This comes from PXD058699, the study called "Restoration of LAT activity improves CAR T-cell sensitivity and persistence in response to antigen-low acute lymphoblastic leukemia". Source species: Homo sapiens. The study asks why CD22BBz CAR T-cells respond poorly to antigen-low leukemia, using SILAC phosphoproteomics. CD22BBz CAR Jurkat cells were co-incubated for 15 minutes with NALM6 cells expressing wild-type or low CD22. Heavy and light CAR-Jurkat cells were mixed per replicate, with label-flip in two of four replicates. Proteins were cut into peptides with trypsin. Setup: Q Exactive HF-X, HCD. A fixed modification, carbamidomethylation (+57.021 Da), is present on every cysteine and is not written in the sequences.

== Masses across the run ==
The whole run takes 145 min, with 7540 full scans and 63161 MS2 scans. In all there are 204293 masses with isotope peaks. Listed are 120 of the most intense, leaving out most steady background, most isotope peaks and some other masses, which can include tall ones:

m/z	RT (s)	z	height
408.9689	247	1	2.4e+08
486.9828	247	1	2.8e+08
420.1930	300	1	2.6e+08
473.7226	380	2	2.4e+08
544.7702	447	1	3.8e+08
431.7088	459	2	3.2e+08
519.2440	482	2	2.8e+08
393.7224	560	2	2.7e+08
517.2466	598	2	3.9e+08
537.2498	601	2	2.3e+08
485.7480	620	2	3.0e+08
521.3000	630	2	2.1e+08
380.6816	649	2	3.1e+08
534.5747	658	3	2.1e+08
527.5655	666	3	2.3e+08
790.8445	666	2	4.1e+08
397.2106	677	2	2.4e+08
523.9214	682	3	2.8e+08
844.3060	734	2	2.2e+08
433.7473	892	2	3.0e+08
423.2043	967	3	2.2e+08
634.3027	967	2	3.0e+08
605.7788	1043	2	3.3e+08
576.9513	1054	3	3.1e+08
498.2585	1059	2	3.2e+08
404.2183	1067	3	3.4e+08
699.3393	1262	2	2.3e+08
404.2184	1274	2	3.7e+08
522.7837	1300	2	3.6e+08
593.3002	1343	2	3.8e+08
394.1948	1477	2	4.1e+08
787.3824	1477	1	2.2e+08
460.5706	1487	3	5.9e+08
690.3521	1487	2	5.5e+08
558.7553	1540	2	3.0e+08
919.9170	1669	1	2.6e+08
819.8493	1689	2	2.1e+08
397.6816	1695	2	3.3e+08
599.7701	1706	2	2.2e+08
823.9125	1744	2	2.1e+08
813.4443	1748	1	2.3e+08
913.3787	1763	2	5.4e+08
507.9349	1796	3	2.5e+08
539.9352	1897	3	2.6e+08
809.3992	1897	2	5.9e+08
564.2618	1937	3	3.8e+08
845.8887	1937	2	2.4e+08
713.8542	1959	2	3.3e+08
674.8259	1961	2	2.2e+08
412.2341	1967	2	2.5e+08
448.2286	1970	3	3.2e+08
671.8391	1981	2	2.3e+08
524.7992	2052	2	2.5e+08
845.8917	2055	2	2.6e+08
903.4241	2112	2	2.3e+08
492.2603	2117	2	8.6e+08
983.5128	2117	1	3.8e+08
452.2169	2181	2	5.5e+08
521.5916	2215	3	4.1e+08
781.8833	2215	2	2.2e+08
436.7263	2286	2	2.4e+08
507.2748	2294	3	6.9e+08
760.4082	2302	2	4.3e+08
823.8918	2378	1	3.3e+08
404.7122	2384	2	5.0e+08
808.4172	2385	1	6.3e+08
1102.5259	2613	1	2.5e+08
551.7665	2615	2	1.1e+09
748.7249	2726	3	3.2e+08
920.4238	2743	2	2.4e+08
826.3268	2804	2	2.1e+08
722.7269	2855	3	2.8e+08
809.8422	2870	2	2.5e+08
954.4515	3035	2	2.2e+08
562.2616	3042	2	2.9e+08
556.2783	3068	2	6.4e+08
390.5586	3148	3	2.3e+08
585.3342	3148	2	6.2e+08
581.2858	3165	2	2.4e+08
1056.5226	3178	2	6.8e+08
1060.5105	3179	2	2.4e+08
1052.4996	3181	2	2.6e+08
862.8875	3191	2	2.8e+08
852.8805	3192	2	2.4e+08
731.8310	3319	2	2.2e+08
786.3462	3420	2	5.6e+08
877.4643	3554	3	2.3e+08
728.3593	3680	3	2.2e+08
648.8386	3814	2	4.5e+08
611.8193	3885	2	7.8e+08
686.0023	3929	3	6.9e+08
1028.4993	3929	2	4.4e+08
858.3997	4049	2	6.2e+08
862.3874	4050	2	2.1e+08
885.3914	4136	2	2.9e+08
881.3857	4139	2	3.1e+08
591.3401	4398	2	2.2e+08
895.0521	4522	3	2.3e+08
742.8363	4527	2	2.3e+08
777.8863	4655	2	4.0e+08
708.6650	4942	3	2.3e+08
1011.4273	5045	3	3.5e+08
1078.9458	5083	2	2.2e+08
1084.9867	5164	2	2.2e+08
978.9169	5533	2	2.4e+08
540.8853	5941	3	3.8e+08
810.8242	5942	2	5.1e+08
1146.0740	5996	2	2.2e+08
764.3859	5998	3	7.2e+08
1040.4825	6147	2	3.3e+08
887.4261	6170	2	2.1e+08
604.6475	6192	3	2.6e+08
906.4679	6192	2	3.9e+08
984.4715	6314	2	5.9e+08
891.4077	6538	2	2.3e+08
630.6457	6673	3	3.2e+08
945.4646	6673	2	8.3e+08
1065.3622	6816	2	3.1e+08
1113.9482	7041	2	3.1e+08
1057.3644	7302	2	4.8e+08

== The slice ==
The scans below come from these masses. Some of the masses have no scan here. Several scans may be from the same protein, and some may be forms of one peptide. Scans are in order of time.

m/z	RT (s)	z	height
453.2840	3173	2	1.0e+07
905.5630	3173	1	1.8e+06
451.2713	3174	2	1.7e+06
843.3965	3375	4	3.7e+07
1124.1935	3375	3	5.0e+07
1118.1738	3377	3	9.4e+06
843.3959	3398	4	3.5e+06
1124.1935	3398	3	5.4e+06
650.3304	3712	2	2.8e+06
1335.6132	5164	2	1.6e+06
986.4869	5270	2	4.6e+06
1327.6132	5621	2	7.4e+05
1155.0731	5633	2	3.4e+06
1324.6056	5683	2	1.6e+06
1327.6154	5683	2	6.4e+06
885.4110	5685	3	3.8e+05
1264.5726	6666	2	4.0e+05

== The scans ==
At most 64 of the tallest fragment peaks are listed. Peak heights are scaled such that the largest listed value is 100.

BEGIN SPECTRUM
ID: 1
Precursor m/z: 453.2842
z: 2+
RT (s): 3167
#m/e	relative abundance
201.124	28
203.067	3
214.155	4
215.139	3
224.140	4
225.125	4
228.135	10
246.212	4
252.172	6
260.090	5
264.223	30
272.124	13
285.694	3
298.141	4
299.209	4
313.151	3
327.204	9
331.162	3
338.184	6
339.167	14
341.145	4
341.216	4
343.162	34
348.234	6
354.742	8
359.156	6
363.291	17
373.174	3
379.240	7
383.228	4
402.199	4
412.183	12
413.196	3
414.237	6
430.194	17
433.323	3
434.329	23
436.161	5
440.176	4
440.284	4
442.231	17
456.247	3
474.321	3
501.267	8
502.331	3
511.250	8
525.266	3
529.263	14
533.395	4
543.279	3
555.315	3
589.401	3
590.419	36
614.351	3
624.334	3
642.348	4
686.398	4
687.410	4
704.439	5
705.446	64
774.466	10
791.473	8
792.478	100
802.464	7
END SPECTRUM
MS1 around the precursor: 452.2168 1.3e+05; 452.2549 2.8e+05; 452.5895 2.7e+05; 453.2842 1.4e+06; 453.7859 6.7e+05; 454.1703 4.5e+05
Assigned peaks: 792.478: y_8; 705.446: y_7; 590.419: y_6; 343.162: int. DGVA; 264.223: y_2; 201.124: b_2; 434.329: y_4; 363.291: y_3; 272.124: int. DGV; 774.466: y_8-H2O; 228.135: int. GVA; 327.204: int. GVAV; 359.156: int. SDGV; 260.090: int. SDG; 642.348: b_7; 246.212: y_2-H2O; 298.141: b_3-H2O; 533.395: y_5; 543.279: b_6; 203.067: int. SD; 373.174: b_4; 614.351: a_7; 525.266: b_6-H2O; 624.334: b_7-H2O
Sequence: LSDGVAVLK[Label:2H(4)] - 99%

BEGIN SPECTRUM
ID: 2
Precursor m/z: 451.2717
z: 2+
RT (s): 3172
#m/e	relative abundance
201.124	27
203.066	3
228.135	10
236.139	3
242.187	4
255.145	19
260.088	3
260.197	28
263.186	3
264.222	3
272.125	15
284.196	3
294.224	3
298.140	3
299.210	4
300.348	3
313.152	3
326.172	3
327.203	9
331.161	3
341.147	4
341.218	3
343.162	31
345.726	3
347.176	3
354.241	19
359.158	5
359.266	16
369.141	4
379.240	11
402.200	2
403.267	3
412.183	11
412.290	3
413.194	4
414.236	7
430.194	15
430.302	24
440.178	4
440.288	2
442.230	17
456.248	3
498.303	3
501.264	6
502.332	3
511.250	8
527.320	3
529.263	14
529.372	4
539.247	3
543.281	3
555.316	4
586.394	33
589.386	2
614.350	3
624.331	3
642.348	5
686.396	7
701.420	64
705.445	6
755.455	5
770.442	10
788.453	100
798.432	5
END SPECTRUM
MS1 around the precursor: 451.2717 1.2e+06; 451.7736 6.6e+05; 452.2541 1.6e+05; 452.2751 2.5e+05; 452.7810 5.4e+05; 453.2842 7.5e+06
Relative to scan 1, the neutral mass is about 4.02 Da lighter. The peaks in common include scan 1's b_2, b_6 and b_7. Moved by the same mass: scan 1's y_2 to 260.197, y_3 to 359.266, y_4 to 430.302, y_5 to 529.372, y_6 to 586.394.
Assigned peaks: 788.453: y_8; 701.420: y_7; 586.394: y_6; 343.162: int. DGVA; 260.197: y_2; 201.124: b_2; 430.302: y_4; 359.266: y_3; 272.125: int. DGV; 228.135: int. GVA; 770.442: y_8-H2O; 327.203: int. GVAV; 359.158: int. SDGV; 642.348: b_7; 529.372: y_5; 242.187: y_2-H2O; 260.088: int. SDG; 624.331: b_7-H2O; 543.281: b_6; 614.350: a_7; 203.066: int. SD; 298.140: b_3-H2O; 284.196: int. AVL; 412.290: y_4-H2O
Sequence: LSDGVAVLK - 99%

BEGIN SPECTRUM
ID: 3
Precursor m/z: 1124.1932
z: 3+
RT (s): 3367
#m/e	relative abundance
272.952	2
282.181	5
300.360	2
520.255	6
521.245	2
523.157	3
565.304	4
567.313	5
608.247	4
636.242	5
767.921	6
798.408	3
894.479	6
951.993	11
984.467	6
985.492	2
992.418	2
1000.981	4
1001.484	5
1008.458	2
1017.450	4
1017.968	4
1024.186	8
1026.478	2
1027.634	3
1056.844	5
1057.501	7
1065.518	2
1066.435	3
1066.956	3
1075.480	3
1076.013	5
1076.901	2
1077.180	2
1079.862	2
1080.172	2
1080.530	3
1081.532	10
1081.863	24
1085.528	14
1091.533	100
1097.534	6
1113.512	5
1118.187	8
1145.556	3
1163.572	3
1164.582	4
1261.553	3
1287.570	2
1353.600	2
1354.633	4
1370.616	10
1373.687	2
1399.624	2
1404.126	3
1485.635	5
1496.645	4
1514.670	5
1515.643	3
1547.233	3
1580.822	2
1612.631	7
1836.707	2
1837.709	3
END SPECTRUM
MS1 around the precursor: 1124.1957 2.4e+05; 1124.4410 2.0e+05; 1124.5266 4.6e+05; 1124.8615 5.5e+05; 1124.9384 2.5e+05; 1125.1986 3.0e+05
Assigned peaks: 1091.533: p-H3PO4³⁺; 951.993: b_18-H3PO4²⁺; 1370.616: y_12; 1118.187: p-H2O³⁺; 767.921: b_14²⁺; 894.479: b_17-H3PO4²⁺; 984.467: y_9; 1001.484: b_18²⁺ isotope; 1113.512: y_10; 282.181: int. PAL; 1485.635: y_13; 565.304: b_5; 1354.633: y_25-H3PO4²⁺; 1000.981: b_18²⁺; 1080.530: b_20-H3PO4²⁺; 798.408: y_7; 1837.709: y_16 isotope; 1353.600: y_12-NH3; 1836.707: y_16
Sequence: SDSIR[Label:13C(6)]PALNSPVER[Label:13C(6)]PSS[Phospho]DQEEGETSAQTER[Label:13C(6)] - 45% or SDSIR[Label:13C(6)]PALNSPVER[Label:13C(6)]PS[Phospho]SDQEEGETSAQTER[Label:13C(6)] - 15%
These differ only in where the modification sits.

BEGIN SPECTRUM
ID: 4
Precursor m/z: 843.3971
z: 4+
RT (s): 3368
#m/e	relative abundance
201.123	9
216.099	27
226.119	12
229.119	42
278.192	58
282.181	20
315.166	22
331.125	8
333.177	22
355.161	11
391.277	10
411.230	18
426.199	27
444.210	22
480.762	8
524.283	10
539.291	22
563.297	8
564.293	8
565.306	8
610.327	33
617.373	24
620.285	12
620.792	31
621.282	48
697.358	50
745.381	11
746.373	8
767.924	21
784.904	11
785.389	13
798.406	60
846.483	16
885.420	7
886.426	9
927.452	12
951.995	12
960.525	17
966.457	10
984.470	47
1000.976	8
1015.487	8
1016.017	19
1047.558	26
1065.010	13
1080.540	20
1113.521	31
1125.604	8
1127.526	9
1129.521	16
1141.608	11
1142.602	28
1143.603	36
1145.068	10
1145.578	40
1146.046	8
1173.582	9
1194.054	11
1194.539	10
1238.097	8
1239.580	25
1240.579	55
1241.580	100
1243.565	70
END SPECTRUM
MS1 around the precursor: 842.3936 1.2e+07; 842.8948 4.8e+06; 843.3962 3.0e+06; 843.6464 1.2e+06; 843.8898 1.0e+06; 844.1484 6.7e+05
Assigned peaks: 798.406: y_7; 697.358: y_6; 984.470: y_9; 610.327: y_5; 1113.521: y_10; 1047.558: b_10; 539.291: y_4; 315.166: int. LNS; 767.924: b_14²⁺; 1080.540: b_20-H3PO4²⁺; 282.181: int. PAL; 1016.017: b_19-H3PO4²⁺; 411.230: y_3; 960.525: b_9; 846.483: b_8; 1129.521: b_20²⁺; 1065.010: b_19²⁺; 951.995: b_18-H3PO4²⁺; 927.452: y_8; 1194.054: b_21²⁺; 966.457: y_9-H2O; 524.283: b_10²⁺; 1145.068: b_21-H3PO4²⁺; 1173.582: b_22-H3PO4²⁺; 480.762: b_9²⁺; 1000.976: b_18²⁺; 331.125: int. SDQ; 1238.097: b_23-H3PO4²⁺; 564.293: b_11-NH3²⁺; 565.306: b_5
Sequence: SDSIR[Label:13C(6)]PALNSPVER[Label:13C(6)]PS[Phospho]SDQEEGETSAQTER[Label:13C(6)] - 55% or SDSIR[Label:13C(6)]PALNSPVER[Label:13C(6)]PSS[Phospho]DQEEGETSAQTER[Label:13C(6)] - 40%
These differ only in where the modification sits.

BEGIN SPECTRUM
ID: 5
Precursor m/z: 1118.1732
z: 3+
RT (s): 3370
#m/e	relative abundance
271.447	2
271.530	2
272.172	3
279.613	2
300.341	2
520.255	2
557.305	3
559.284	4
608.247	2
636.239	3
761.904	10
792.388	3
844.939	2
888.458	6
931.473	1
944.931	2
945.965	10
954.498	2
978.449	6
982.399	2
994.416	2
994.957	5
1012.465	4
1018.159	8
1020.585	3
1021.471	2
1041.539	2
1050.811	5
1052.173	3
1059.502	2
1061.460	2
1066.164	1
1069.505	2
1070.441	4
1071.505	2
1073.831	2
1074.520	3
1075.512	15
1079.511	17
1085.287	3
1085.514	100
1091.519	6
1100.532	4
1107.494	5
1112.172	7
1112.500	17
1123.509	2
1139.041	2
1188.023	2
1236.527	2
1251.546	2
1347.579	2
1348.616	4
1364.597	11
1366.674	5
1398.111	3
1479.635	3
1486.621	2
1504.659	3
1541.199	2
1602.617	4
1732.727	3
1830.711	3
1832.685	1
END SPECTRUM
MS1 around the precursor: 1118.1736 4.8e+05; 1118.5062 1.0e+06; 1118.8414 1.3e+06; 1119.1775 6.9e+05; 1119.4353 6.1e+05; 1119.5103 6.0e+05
Assigned peaks: 1085.514: p-H3PO4³⁺; 1112.500: p-NH3³⁺; 1364.597: y_12; 945.965: b_18-H3PO4²⁺; 761.904: b_14²⁺; 1112.172: p-H2O³⁺; 978.449: y_9; 888.458: b_17-H3PO4²⁺; 1107.494: y_10; 1050.811: y_28³⁺; 994.957: b_18²⁺; 1348.616: y_25-H3PO4²⁺; 559.284: b_5; 792.388: y_7; 1479.635: y_13; 1074.520: b_20-H3PO4²⁺; 1830.711: y_16; 1732.727: y_16-H3PO4; 1188.023: b_21²⁺; 1139.041: b_21-H3PO4²⁺; 1347.579: y_12-NH3; 1041.539: b_10; 944.931: y_17-H3PO4²⁺; 844.939: b_16-H3PO4²⁺; 1236.527: y_11; 1123.509: b_20²⁺; 954.498: b_9
Sequence: SDSIRPALNSPVERPS[Phospho]SDQEEGETSAQTER - 70% or SDSIRPALNSPVERPSS[Phospho]DQEEGETSAQTER - 15%
These differ only in where the modification sits.

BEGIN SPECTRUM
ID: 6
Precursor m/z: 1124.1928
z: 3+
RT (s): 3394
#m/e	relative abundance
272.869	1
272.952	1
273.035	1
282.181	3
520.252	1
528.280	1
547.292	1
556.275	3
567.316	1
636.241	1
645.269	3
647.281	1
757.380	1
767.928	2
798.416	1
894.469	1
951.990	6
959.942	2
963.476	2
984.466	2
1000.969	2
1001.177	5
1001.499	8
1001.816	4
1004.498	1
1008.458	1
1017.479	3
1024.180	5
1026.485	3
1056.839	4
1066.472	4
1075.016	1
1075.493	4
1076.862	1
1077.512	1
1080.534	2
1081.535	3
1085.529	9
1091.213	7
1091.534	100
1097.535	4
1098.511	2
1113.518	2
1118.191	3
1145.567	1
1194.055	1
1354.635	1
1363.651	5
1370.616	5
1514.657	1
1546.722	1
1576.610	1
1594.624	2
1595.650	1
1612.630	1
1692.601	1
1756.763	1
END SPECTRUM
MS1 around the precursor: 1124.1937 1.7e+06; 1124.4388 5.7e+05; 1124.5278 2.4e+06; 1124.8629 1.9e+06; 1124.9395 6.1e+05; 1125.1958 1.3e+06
Assigned peaks: 1091.534: p-H3PO4³⁺; 951.990: b_18-H3PO4²⁺; 1370.616: y_12; 1363.651: y_25²⁺; 1001.177: y_27³⁺; 1118.191: p-H2O³⁺; 282.181: int. PAL; 645.269: b_5; 984.466: y_9; 959.942: y_17²⁺; 1113.518: y_10; 1000.969: b_18²⁺; 1080.534: b_20-H3PO4²⁺; 1756.763: y_16; 1354.635: y_25-H2O²⁺; 547.292: b_5-H3PO4; 798.416: y_7; 1194.055: b_21²⁺; 894.469: b_17-H3PO4²⁺; 1546.722: b_29-H3PO4²⁺
Sequence: S[Phospho]DSIR[Label:13C(6)]PALNSPVER[Label:13C(6)]PSSDQEEGETSAQTER[Label:13C(6)] - 45% or SDS[Phospho]IR[Label:13C(6)]PALNSPVER[Label:13C(6)]PSSDQEEGETSAQTER[Label:13C(6)] - 45%
These differ only in where the modification sits.

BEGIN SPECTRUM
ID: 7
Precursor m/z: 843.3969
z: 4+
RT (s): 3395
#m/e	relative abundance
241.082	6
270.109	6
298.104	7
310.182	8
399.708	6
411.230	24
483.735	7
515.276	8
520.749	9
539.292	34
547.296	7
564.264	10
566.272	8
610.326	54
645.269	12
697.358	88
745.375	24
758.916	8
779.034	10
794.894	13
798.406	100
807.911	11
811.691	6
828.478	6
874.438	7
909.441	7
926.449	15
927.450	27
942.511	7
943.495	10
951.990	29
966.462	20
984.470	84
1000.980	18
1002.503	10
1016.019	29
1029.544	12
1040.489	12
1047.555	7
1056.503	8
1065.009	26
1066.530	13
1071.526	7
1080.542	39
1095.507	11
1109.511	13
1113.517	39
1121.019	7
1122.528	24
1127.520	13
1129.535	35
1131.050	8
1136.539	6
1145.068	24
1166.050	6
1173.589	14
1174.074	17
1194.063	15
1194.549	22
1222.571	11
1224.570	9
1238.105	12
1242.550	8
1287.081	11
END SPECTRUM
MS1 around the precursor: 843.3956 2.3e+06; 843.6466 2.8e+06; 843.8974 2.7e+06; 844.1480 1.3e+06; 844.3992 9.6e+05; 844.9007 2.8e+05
Assigned peaks: 798.406: y_7; 697.358: y_6; 984.470: y_9; 610.326: y_5; 1113.517: y_10; 1080.542: b_20-H3PO4²⁺; 1129.535: b_20²⁺; 539.292: y_4; 951.990: b_18-H3PO4²⁺; 1016.019: b_19-H3PO4²⁺; 927.450: y_8; 1065.009: b_19²⁺; 411.230: y_3; 1122.528: y_20²⁺; 1145.068: b_21-H3PO4²⁺; 966.462: y_9-H2O; 1000.980: b_18²⁺; 926.449: b_8; 1194.063: b_21²⁺; 1109.511: b_10-H2O; 1127.520: b_10; 645.269: b_5; 1029.544: b_10-H3PO4; 1040.489: b_9; 1238.105: b_23-H3PO4²⁺; 1287.081: b_23²⁺; 807.911: b_14²⁺; 1222.571: b_22²⁺; 1095.507: y_10-H2O; 564.264: b_10²⁺; 1224.570: b_11; 520.749: b_9²⁺; 310.182: y_2; 515.276: b_10-H3PO4²⁺; 758.916: b_14-H3PO4²⁺; 1056.503: b_19-NH3²⁺; 1242.550: y_11; 483.735: y_9-H2O²⁺; 547.296: b_5-H3PO4; 942.511: b_9-H3PO4; 909.441: y_25³⁺; 1121.019: b_20-NH3²⁺; 399.708: y_7²⁺; 828.478: b_8-H3PO4; 1166.050: y_21²⁺
Sequence: SDS[Phospho]IR[Label:13C(6)]PALNSPVER[Label:13C(6)]PSSDQEEGETSAQTER[Label:13C(6)] - 90% or S[Phospho]DSIR[Label:13C(6)]PALNSPVER[Label:13C(6)]PSSDQEEGETSAQTER[Label:13C(6)] - 10%
These differ only in where the modification sits.

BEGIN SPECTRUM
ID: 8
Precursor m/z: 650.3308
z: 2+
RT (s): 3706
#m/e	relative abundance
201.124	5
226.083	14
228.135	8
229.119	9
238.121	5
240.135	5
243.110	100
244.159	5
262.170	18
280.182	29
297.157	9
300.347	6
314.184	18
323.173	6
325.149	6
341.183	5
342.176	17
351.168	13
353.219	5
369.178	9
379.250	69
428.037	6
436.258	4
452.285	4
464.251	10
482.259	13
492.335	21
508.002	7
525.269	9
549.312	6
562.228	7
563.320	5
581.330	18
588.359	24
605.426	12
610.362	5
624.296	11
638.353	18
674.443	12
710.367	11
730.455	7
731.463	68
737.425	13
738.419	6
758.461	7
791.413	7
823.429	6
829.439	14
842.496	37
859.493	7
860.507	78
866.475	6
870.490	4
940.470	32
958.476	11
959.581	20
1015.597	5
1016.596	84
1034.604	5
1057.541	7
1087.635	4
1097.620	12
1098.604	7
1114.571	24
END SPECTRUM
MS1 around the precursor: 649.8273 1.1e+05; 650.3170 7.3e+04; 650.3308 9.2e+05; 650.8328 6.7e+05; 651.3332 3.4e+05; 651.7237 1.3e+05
Assigned peaks: 243.110: b_3; 1016.596: y_10-H3PO4; 860.507: y_8-H3PO4; 379.250: y_3; 731.463: y_7-H3PO4; 940.470: y_8-H2O; 280.182: y_2; 1114.571: y_10; 492.335: y_4; 959.581: y_9-H3PO4; 314.184: a_4; 262.170: y_2-H2O; 342.176: b_4; 226.083: b_3-NH3; 829.439: y_7; 674.443: y_6-H3PO4; 958.476: y_8; 229.119: int. VE; 228.135: int. AGV; 1057.541: y_9; 823.429: b_9-H3PO4; 325.149: b_4-NH3; 201.124: int. VE-CO; 1087.635: y_11-H3PO4
Sequence: NAGVEGS[Phospho]LIVEK[Label:2H(4)] - 99%

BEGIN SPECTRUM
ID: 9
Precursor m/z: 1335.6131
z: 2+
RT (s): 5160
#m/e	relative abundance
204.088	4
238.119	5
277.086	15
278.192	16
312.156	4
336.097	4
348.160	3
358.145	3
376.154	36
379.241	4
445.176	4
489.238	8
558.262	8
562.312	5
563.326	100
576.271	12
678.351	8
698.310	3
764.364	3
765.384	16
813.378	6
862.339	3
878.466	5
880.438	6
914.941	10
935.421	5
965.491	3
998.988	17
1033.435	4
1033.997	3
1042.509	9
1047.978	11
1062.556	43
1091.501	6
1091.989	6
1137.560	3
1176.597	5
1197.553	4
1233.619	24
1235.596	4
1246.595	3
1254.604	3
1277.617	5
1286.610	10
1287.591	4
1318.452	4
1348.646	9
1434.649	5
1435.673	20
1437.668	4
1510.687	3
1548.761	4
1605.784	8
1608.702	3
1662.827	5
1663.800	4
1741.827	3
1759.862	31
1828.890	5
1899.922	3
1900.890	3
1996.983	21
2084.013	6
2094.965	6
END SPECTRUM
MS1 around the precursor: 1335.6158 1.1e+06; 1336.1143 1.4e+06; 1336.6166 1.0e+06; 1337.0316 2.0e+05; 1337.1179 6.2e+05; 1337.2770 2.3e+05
Assigned peaks: 563.326: y_5; 1062.556: y_10; 376.154: b_3; 1759.862: y_18; 1233.619: y_12; 1996.983: y_21-H3PO4; 1435.673: y_14; 998.988: y_21-H3PO4²⁺; 278.192: y_2; 765.384: y_7; 277.086: b_2; 576.271: b_5; 1047.978: y_21²⁺; 1286.610: p-H3PO4²⁺; 914.941: y_19-H3PO4²⁺; 1042.509: y_22-H3PO4²⁺; 1348.646: y_13; 558.262: b_5-H2O; 1605.784: y_16; 678.351: y_6; 489.238: b_4; 813.378: b_8-H3PO4; 1091.501: y_22²⁺; 2084.013: y_22-H3PO4; 880.438: y_18²⁺; 2094.965: y_21; 1828.890: y_19-H3PO4; 878.466: y_8; 1176.597: y_11; 1548.761: y_15; 379.241: y_3; 312.156: b_3-CH4SO; 336.097: int. PAS[Phospho]; 1137.560: b_12-H3PO4; 348.160: a_3; 1510.687: b_16-H3PO4; 358.145: b_3-H2O; 1899.922: y_20-H3PO4
Sequence: M[Oxidation]EVLSPAS[Phospho]PGGLSDGNPSLSDPSTPR[Label:13C(6)] - 99%

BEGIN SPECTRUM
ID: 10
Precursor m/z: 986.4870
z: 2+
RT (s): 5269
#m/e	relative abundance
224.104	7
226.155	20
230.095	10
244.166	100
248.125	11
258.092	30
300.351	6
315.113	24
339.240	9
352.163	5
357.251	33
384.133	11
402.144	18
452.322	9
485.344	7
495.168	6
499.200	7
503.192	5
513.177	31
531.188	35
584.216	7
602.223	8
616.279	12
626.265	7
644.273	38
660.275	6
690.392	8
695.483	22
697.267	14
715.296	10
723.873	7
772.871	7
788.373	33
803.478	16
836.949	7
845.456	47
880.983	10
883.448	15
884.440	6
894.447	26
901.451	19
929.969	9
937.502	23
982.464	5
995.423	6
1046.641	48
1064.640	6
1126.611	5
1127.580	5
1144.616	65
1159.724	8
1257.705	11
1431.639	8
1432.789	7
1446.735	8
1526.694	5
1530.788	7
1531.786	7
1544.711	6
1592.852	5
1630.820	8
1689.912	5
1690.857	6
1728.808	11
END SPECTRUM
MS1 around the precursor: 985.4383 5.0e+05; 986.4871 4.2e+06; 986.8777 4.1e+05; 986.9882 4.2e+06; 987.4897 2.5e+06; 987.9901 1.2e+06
Assigned peaks: 244.166: y_2; 1144.616: y_10; 1046.641: y_10-H3PO4; 845.456: y_7-NH3; 644.273: int. PCGSEL; 531.188: int. PCGSE; 357.251: y_3; 258.092: int. PC; 894.447: y_16²⁺; 315.113: int. PCG; 937.502: p-H3PO4²⁺; 695.483: y_6; 226.155: y_2-H2O; 402.144: int. PCGS; 697.267: b_7-H2O; 1728.808: b_16; 1257.705: y_11; 230.095: int. PC-CO; 880.983: y_17-H3PO4²⁺; 452.322: int. PLKI; 339.240: y_3-H2O; 929.969: y_17²⁺; 1159.724: y_11-H3PO4; 1630.820: b_16-H3PO4; 485.344: y_4; 1531.786: y_14 isotope; 1530.788: y_14; 499.200: b_5; 1690.857: y_15; 660.275: int. PANS[Phospho]PL; 1127.580: y_10-NH3; 1689.912: y_16-H3PO4; 1126.611: y_10-H2O; 1592.852: y_15-H3PO4
Sequence: [Acetyl]-AAPCGSELPANS[Phospho]PLKIPK - 99%

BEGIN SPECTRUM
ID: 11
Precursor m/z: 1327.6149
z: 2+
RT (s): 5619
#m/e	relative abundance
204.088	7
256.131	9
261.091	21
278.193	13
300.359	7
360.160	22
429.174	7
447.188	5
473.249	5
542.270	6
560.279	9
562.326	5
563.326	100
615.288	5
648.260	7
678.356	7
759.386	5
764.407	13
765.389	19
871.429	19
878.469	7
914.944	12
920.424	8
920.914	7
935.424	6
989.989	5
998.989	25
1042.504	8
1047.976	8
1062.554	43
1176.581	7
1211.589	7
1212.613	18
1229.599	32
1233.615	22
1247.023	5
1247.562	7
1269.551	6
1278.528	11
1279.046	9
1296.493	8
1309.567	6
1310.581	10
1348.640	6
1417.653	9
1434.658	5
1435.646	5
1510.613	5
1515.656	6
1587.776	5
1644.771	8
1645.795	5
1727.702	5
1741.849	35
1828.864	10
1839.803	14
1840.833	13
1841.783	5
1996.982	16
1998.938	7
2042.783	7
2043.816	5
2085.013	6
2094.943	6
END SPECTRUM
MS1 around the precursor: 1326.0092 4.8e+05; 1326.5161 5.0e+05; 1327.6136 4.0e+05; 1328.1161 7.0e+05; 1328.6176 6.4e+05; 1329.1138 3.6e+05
Relative to scan 9, the neutral mass is about 16.00 Da lighter. Shared peaks include that scan's y_7, y_8, y_10, y_11, y_12, y_13, y_21 and y_21²⁺. Shifted by that mass: scan 9's b_2 to 261.091, b_3 to 360.160, b_4 to 473.249, b_5 to 560.279.
Assigned peaks: 563.326: y_5; 1062.554: y_10; 1741.849: y_18-H3PO4; 998.989: y_21-H3PO4²⁺; 360.160: b_3; 1233.615: y_12; 261.091: b_2; 765.389: y_7; 871.429: y_18-H3PO4²⁺; 1996.982: y_21-H3PO4; 1839.803: y_18; 278.193: y_2; 914.944: y_19-H3PO4²⁺; 1828.864: y_19-H3PO4; 1417.653: y_14-H3PO4; 560.279: b_5; 256.131: int. SPA; 1042.504: y_22-H3PO4²⁺; 1644.771: y_17-H3PO4; 1047.976: y_21²⁺; 920.424: y_18²⁺; 1176.581: y_11; 678.356: y_6; 878.469: y_8; 2094.943: y_21; 1515.656: y_14; 1348.640: y_13; 542.270: b_5-H2O; 473.249: b_4; 1587.776: y_16-H3PO4
Sequence: MEVLSPASPGGLS[Phospho]DGNPSLSDPSTPR[Label:13C(6)] - 99%

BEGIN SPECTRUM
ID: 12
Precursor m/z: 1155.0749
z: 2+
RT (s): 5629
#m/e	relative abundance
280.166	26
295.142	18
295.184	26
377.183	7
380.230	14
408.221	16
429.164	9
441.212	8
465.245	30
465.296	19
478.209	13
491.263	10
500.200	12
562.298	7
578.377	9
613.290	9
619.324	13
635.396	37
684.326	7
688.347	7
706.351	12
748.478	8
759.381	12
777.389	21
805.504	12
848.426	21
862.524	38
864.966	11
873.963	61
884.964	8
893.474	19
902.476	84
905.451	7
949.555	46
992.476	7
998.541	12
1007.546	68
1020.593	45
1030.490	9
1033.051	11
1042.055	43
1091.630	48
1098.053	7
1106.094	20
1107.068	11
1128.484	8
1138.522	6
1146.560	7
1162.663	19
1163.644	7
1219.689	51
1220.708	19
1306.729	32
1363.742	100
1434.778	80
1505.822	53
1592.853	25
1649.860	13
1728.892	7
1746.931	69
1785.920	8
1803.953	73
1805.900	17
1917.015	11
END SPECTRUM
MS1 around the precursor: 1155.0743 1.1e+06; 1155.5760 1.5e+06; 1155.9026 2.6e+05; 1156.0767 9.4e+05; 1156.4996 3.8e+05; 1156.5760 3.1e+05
Assigned peaks: 1363.742: y_17; 902.476: y_23²⁺; 1434.778: y_18; 1803.953: y_23; 1746.931: y_22; 1007.546: y_25²⁺; 873.963: y_22²⁺; 1505.822: y_19; 1219.689: y_15; 1091.630: y_13; 949.555: y_11; 1020.593: y_12; 1042.055: y_26-H3PO4²⁺; 862.524: y_10; 635.396: y_7; 1306.729: y_16; 465.245: b_6-H3PO4; 295.184: y_3; 1592.853: y_20; 777.389: b_10-H3PO4; 848.426: b_11-H3PO4; 1106.094: p-H3PO4²⁺; 465.296: y_5; 1162.663: y_14; 893.474: y_23-H2O²⁺; 295.142: b_4-H3PO4; 408.221: b_5-H3PO4; 1649.860: y_21; 619.324: b_8-H3PO4; 706.351: b_9-H3PO4; 805.504: y_9; 998.541: y_25-H2O²⁺; 864.966: y_22-H2O²⁺; 1917.015: y_24; 578.377: y_6; 441.212: int. PGSAAG; 1785.920: y_23-H2O; 748.478: y_8; 562.298: b_7-H3PO4; 1728.892: y_22-H2O; 905.451: b_12-H3PO4; 1146.560: p-NH3²⁺; 992.476: b_13-H3PO4
Sequence: GAS[Phospho]PLGPGSAAGSGAAASGGLGLGLGGR[Label:13C(6)] - 99%

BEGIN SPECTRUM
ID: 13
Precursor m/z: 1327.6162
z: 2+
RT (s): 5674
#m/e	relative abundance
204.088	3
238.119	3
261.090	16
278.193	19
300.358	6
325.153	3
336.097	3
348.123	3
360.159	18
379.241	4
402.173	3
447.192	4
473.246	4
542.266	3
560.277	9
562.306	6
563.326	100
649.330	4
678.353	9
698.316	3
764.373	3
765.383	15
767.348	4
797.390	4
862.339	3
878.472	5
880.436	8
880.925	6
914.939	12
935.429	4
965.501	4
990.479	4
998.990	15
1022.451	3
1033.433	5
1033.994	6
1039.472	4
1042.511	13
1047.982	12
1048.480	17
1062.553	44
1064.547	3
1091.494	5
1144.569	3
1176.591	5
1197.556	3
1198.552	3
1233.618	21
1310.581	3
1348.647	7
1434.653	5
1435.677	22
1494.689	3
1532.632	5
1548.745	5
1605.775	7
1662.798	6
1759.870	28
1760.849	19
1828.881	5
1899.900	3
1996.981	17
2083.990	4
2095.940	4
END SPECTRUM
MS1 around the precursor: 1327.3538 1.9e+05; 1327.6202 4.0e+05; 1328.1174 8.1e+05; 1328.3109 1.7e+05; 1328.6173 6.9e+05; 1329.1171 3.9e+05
The same precursor as scan 11. A modification may sit on another residue here, which would move the fragments between the two sites. Shared peaks include that scan's y_6, y_7, y_8, y_10, y_11, y_12, y_13 and y_21²⁺.
Assigned peaks: 563.326: y_5; 1062.553: y_10; 1759.870: y_18; 1435.677: y_14; 1233.618: y_12; 278.193: y_2; 360.159: b_3; 1048.480: y_21²⁺ isotope; 1996.981: y_21-H3PO4; 261.090: b_2; 765.383: y_7; 998.990: y_21-H3PO4²⁺; 1042.511: y_22-H3PO4²⁺; 914.939: y_19-H3PO4²⁺; 1047.982: y_21²⁺; 560.277: b_5; 678.353: y_6; 880.436: y_18²⁺; 1348.647: y_13; 1605.775: y_16; 1662.798: y_17; 1091.494: y_22²⁺; 1828.881: y_19-H3PO4; 878.472: y_8; 1176.591: y_11; 1548.745: y_15; 797.390: b_8-H3PO4; 379.241: y_3; 965.501: y_9; 2083.990: y_22-H3PO4; 473.246: b_4; 1039.472: y_21-NH3²⁺; 336.097: int. PAS[Phospho]; 542.266: b_5-H2O; 1494.689: b_16-H3PO4; 1899.900: y_20-H3PO4; 1197.556: y_24²⁺
Sequence: MEVLSPAS[Phospho]PGGLSDGNPSLSDPSTPR[Label:13C(6)] - 99%

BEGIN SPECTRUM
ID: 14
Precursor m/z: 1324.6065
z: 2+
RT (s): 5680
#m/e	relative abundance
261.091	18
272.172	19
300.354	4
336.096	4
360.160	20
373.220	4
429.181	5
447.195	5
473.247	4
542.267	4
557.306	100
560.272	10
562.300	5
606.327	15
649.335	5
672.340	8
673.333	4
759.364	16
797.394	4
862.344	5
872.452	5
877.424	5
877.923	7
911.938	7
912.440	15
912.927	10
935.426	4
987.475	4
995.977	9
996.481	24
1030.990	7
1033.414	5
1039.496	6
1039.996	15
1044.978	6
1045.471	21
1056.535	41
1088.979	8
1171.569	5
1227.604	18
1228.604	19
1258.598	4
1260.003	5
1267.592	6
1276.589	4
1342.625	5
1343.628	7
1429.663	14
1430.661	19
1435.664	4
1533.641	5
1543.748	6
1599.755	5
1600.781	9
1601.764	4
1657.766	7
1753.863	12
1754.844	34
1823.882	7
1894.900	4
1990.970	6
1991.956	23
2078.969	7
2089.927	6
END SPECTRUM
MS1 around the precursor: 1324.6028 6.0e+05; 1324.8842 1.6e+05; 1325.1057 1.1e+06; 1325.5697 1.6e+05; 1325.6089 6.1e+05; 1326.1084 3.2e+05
Relative to scan 11, this peptide measures about 6.02 Da lighter. The peaks in common include that scan's b_2, b_3, b_4 and b_5. Moved by the same mass: that scan's y_2 to 272.172, y_5 to 557.306, y_6 to 672.340, y_7 to 759.364, y_8 to 872.452.
Assigned peaks: 557.306: y_5; 1056.535: y_10; 360.160: b_3; 1430.661: y_14 isotope; 1228.604: y_12 isotope; 272.172: y_2; 261.091: b_2; 1227.604: y_12; 759.364: y_7; 912.440: y_19-H3PO4²⁺ isotope; 1429.663: y_14; 560.272: b_5; 995.977: y_21-H3PO4²⁺; 672.340: y_6; 1343.628: y_13 isotope; 877.923: y_18²⁺ isotope; 911.938: y_19-H3PO4²⁺; 1044.978: y_21²⁺; 1990.970: y_21-H3PO4; 1039.496: y_10-NH3; 1342.625: y_13; 872.452: y_8; 1599.755: y_16; 877.424: y_18²⁺; 336.096: int. PAS[Phospho]; 473.247: b_4; 797.394: b_8-H3PO4; 542.267: b_5-H2O; 373.220: y_3
Sequence: MEVLSPAS[Phospho]PGGLSDGNPSLSDPSTPR - 99%

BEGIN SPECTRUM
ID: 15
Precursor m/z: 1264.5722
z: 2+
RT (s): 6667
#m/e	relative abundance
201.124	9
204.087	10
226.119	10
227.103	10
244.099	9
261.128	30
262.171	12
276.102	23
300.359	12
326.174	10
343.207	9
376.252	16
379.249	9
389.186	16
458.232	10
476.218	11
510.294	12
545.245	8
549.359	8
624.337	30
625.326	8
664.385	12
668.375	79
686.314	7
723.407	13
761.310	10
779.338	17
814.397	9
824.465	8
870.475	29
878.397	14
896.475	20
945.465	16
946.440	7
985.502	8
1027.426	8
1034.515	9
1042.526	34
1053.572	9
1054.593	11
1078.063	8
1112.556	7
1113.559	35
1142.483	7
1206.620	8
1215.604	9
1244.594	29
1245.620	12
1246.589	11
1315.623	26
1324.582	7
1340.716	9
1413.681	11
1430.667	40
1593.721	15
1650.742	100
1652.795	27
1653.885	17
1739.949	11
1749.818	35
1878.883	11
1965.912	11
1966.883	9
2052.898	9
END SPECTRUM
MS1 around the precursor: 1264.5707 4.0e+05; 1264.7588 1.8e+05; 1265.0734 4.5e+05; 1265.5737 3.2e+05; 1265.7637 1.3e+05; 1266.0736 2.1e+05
Assigned peaks: 1650.742: y_15; 1430.667: y_13; 1749.818: y_16; 1113.559: y_10; 1042.526: y_9; 624.337: y_5; 261.128: b_2; 1244.594: y_11; 870.475: y_7; 1315.623: y_12; 276.102: int. M[Oxidation]Q; 779.338: b_7; 389.186: b_3; 1593.721: y_14; 878.397: b_8; 723.407: y_6; 510.294: y_4; 262.171: y_2-H2O; 1878.883: y_17; 476.218: b_4; 1965.912: y_18; 761.310: b_7-H2O; 2052.898: y_19; 379.249: y_3; 814.397: b_8-CH4SO; 985.502: y_8; 545.245: b_5-H2O
Sequence: IM[Oxidation]QSSSEVGYDAMAGDFVNMVEK[Label:2H(4)] - 99%

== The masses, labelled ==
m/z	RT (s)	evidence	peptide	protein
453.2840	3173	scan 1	LSDGVAVLK[Label:2H(4)]	HSPD1
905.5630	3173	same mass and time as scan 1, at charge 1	LSDGVAVLK[Label:2H(4)]	HSPD1
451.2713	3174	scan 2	LSDGVAVLK	HSPD1
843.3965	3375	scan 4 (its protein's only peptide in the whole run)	SDSIR[Label:13C(6)]PALNSPVER[Label:13C(6)]PS[Phospho]SDQEEGETSAQTER[Label:13C(6)] (site uncertain)	AMFR (rests on one peptide)
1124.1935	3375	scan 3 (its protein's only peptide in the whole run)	SDSIR[Label:13C(6)]PALNSPVER[Label:13C(6)]PSS[Phospho]DQEEGETSAQTER[Label:13C(6)] (only a guess)	AMFR, if the peptide is right (rests on one peptide)
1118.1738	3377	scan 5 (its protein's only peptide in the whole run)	SDSIRPALNSPVERPS[Phospho]SDQEEGETSAQTER (site uncertain)	AMFR (rests on one peptide)
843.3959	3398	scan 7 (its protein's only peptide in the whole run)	SDS[Phospho]IR[Label:13C(6)]PALNSPVER[Label:13C(6)]PSSDQEEGETSAQTER[Label:13C(6)] (site uncertain)	AMFR (rests on one peptide)
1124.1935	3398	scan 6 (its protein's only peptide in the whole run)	S[Phospho]DSIR[Label:13C(6)]PALNSPVER[Label:13C(6)]PSSDQEEGETSAQTER[Label:13C(6)] (site uncertain)	AMFR (rests on one peptide)
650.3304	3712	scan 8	NAGVEGS[Phospho]LIVEK[Label:2H(4)]	HSPD1
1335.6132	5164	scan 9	M[Oxidation]EVLSPAS[Phospho]PGGLSDGNPSLSDPSTPR[Label:13C(6)]	MSANTD2
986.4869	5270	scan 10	[Acetyl]-AAPCGSELPANS[Phospho]PLKIPK	MSANTD2
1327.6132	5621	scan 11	MEVLSPASPGGLS[Phospho]DGNPSLSDPSTPR[Label:13C(6)]	MSANTD2
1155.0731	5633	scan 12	GAS[Phospho]PLGPGSAAGSGAAASGGLGLGLGGR[Label:13C(6)]	MSANTD2
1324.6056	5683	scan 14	MEVLSPAS[Phospho]PGGLSDGNPSLSDPSTPR	MSANTD2
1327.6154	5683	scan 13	MEVLSPAS[Phospho]PGGLSDGNPSLSDPSTPR[Label:13C(6)]	MSANTD2
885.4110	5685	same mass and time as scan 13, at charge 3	MEVLSPAS[Phospho]PGGLSDGNPSLSDPSTPR[Label:13C(6)]	MSANTD2
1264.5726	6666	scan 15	IM[Oxidation]QSSSEVGYDAMAGDFVNMVEK[Label:2H(4)]	HSPD1

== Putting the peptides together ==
- Scans 1, 2, 8 and 15: 3 peptides of 60 kDa heat shock protein, mitochondrial (HSPD1, P10809). These scans cover residues 397-405 and 482-516 of its 573 residues.
- Scans 9, 10, 11, 12, 13 and 14: 3 peptides of Myb/SANT-like DNA-binding domain-containing protein 2 (MSANTD2, Q6P1R3). These scans cover residues 2-73 of its 559 residues.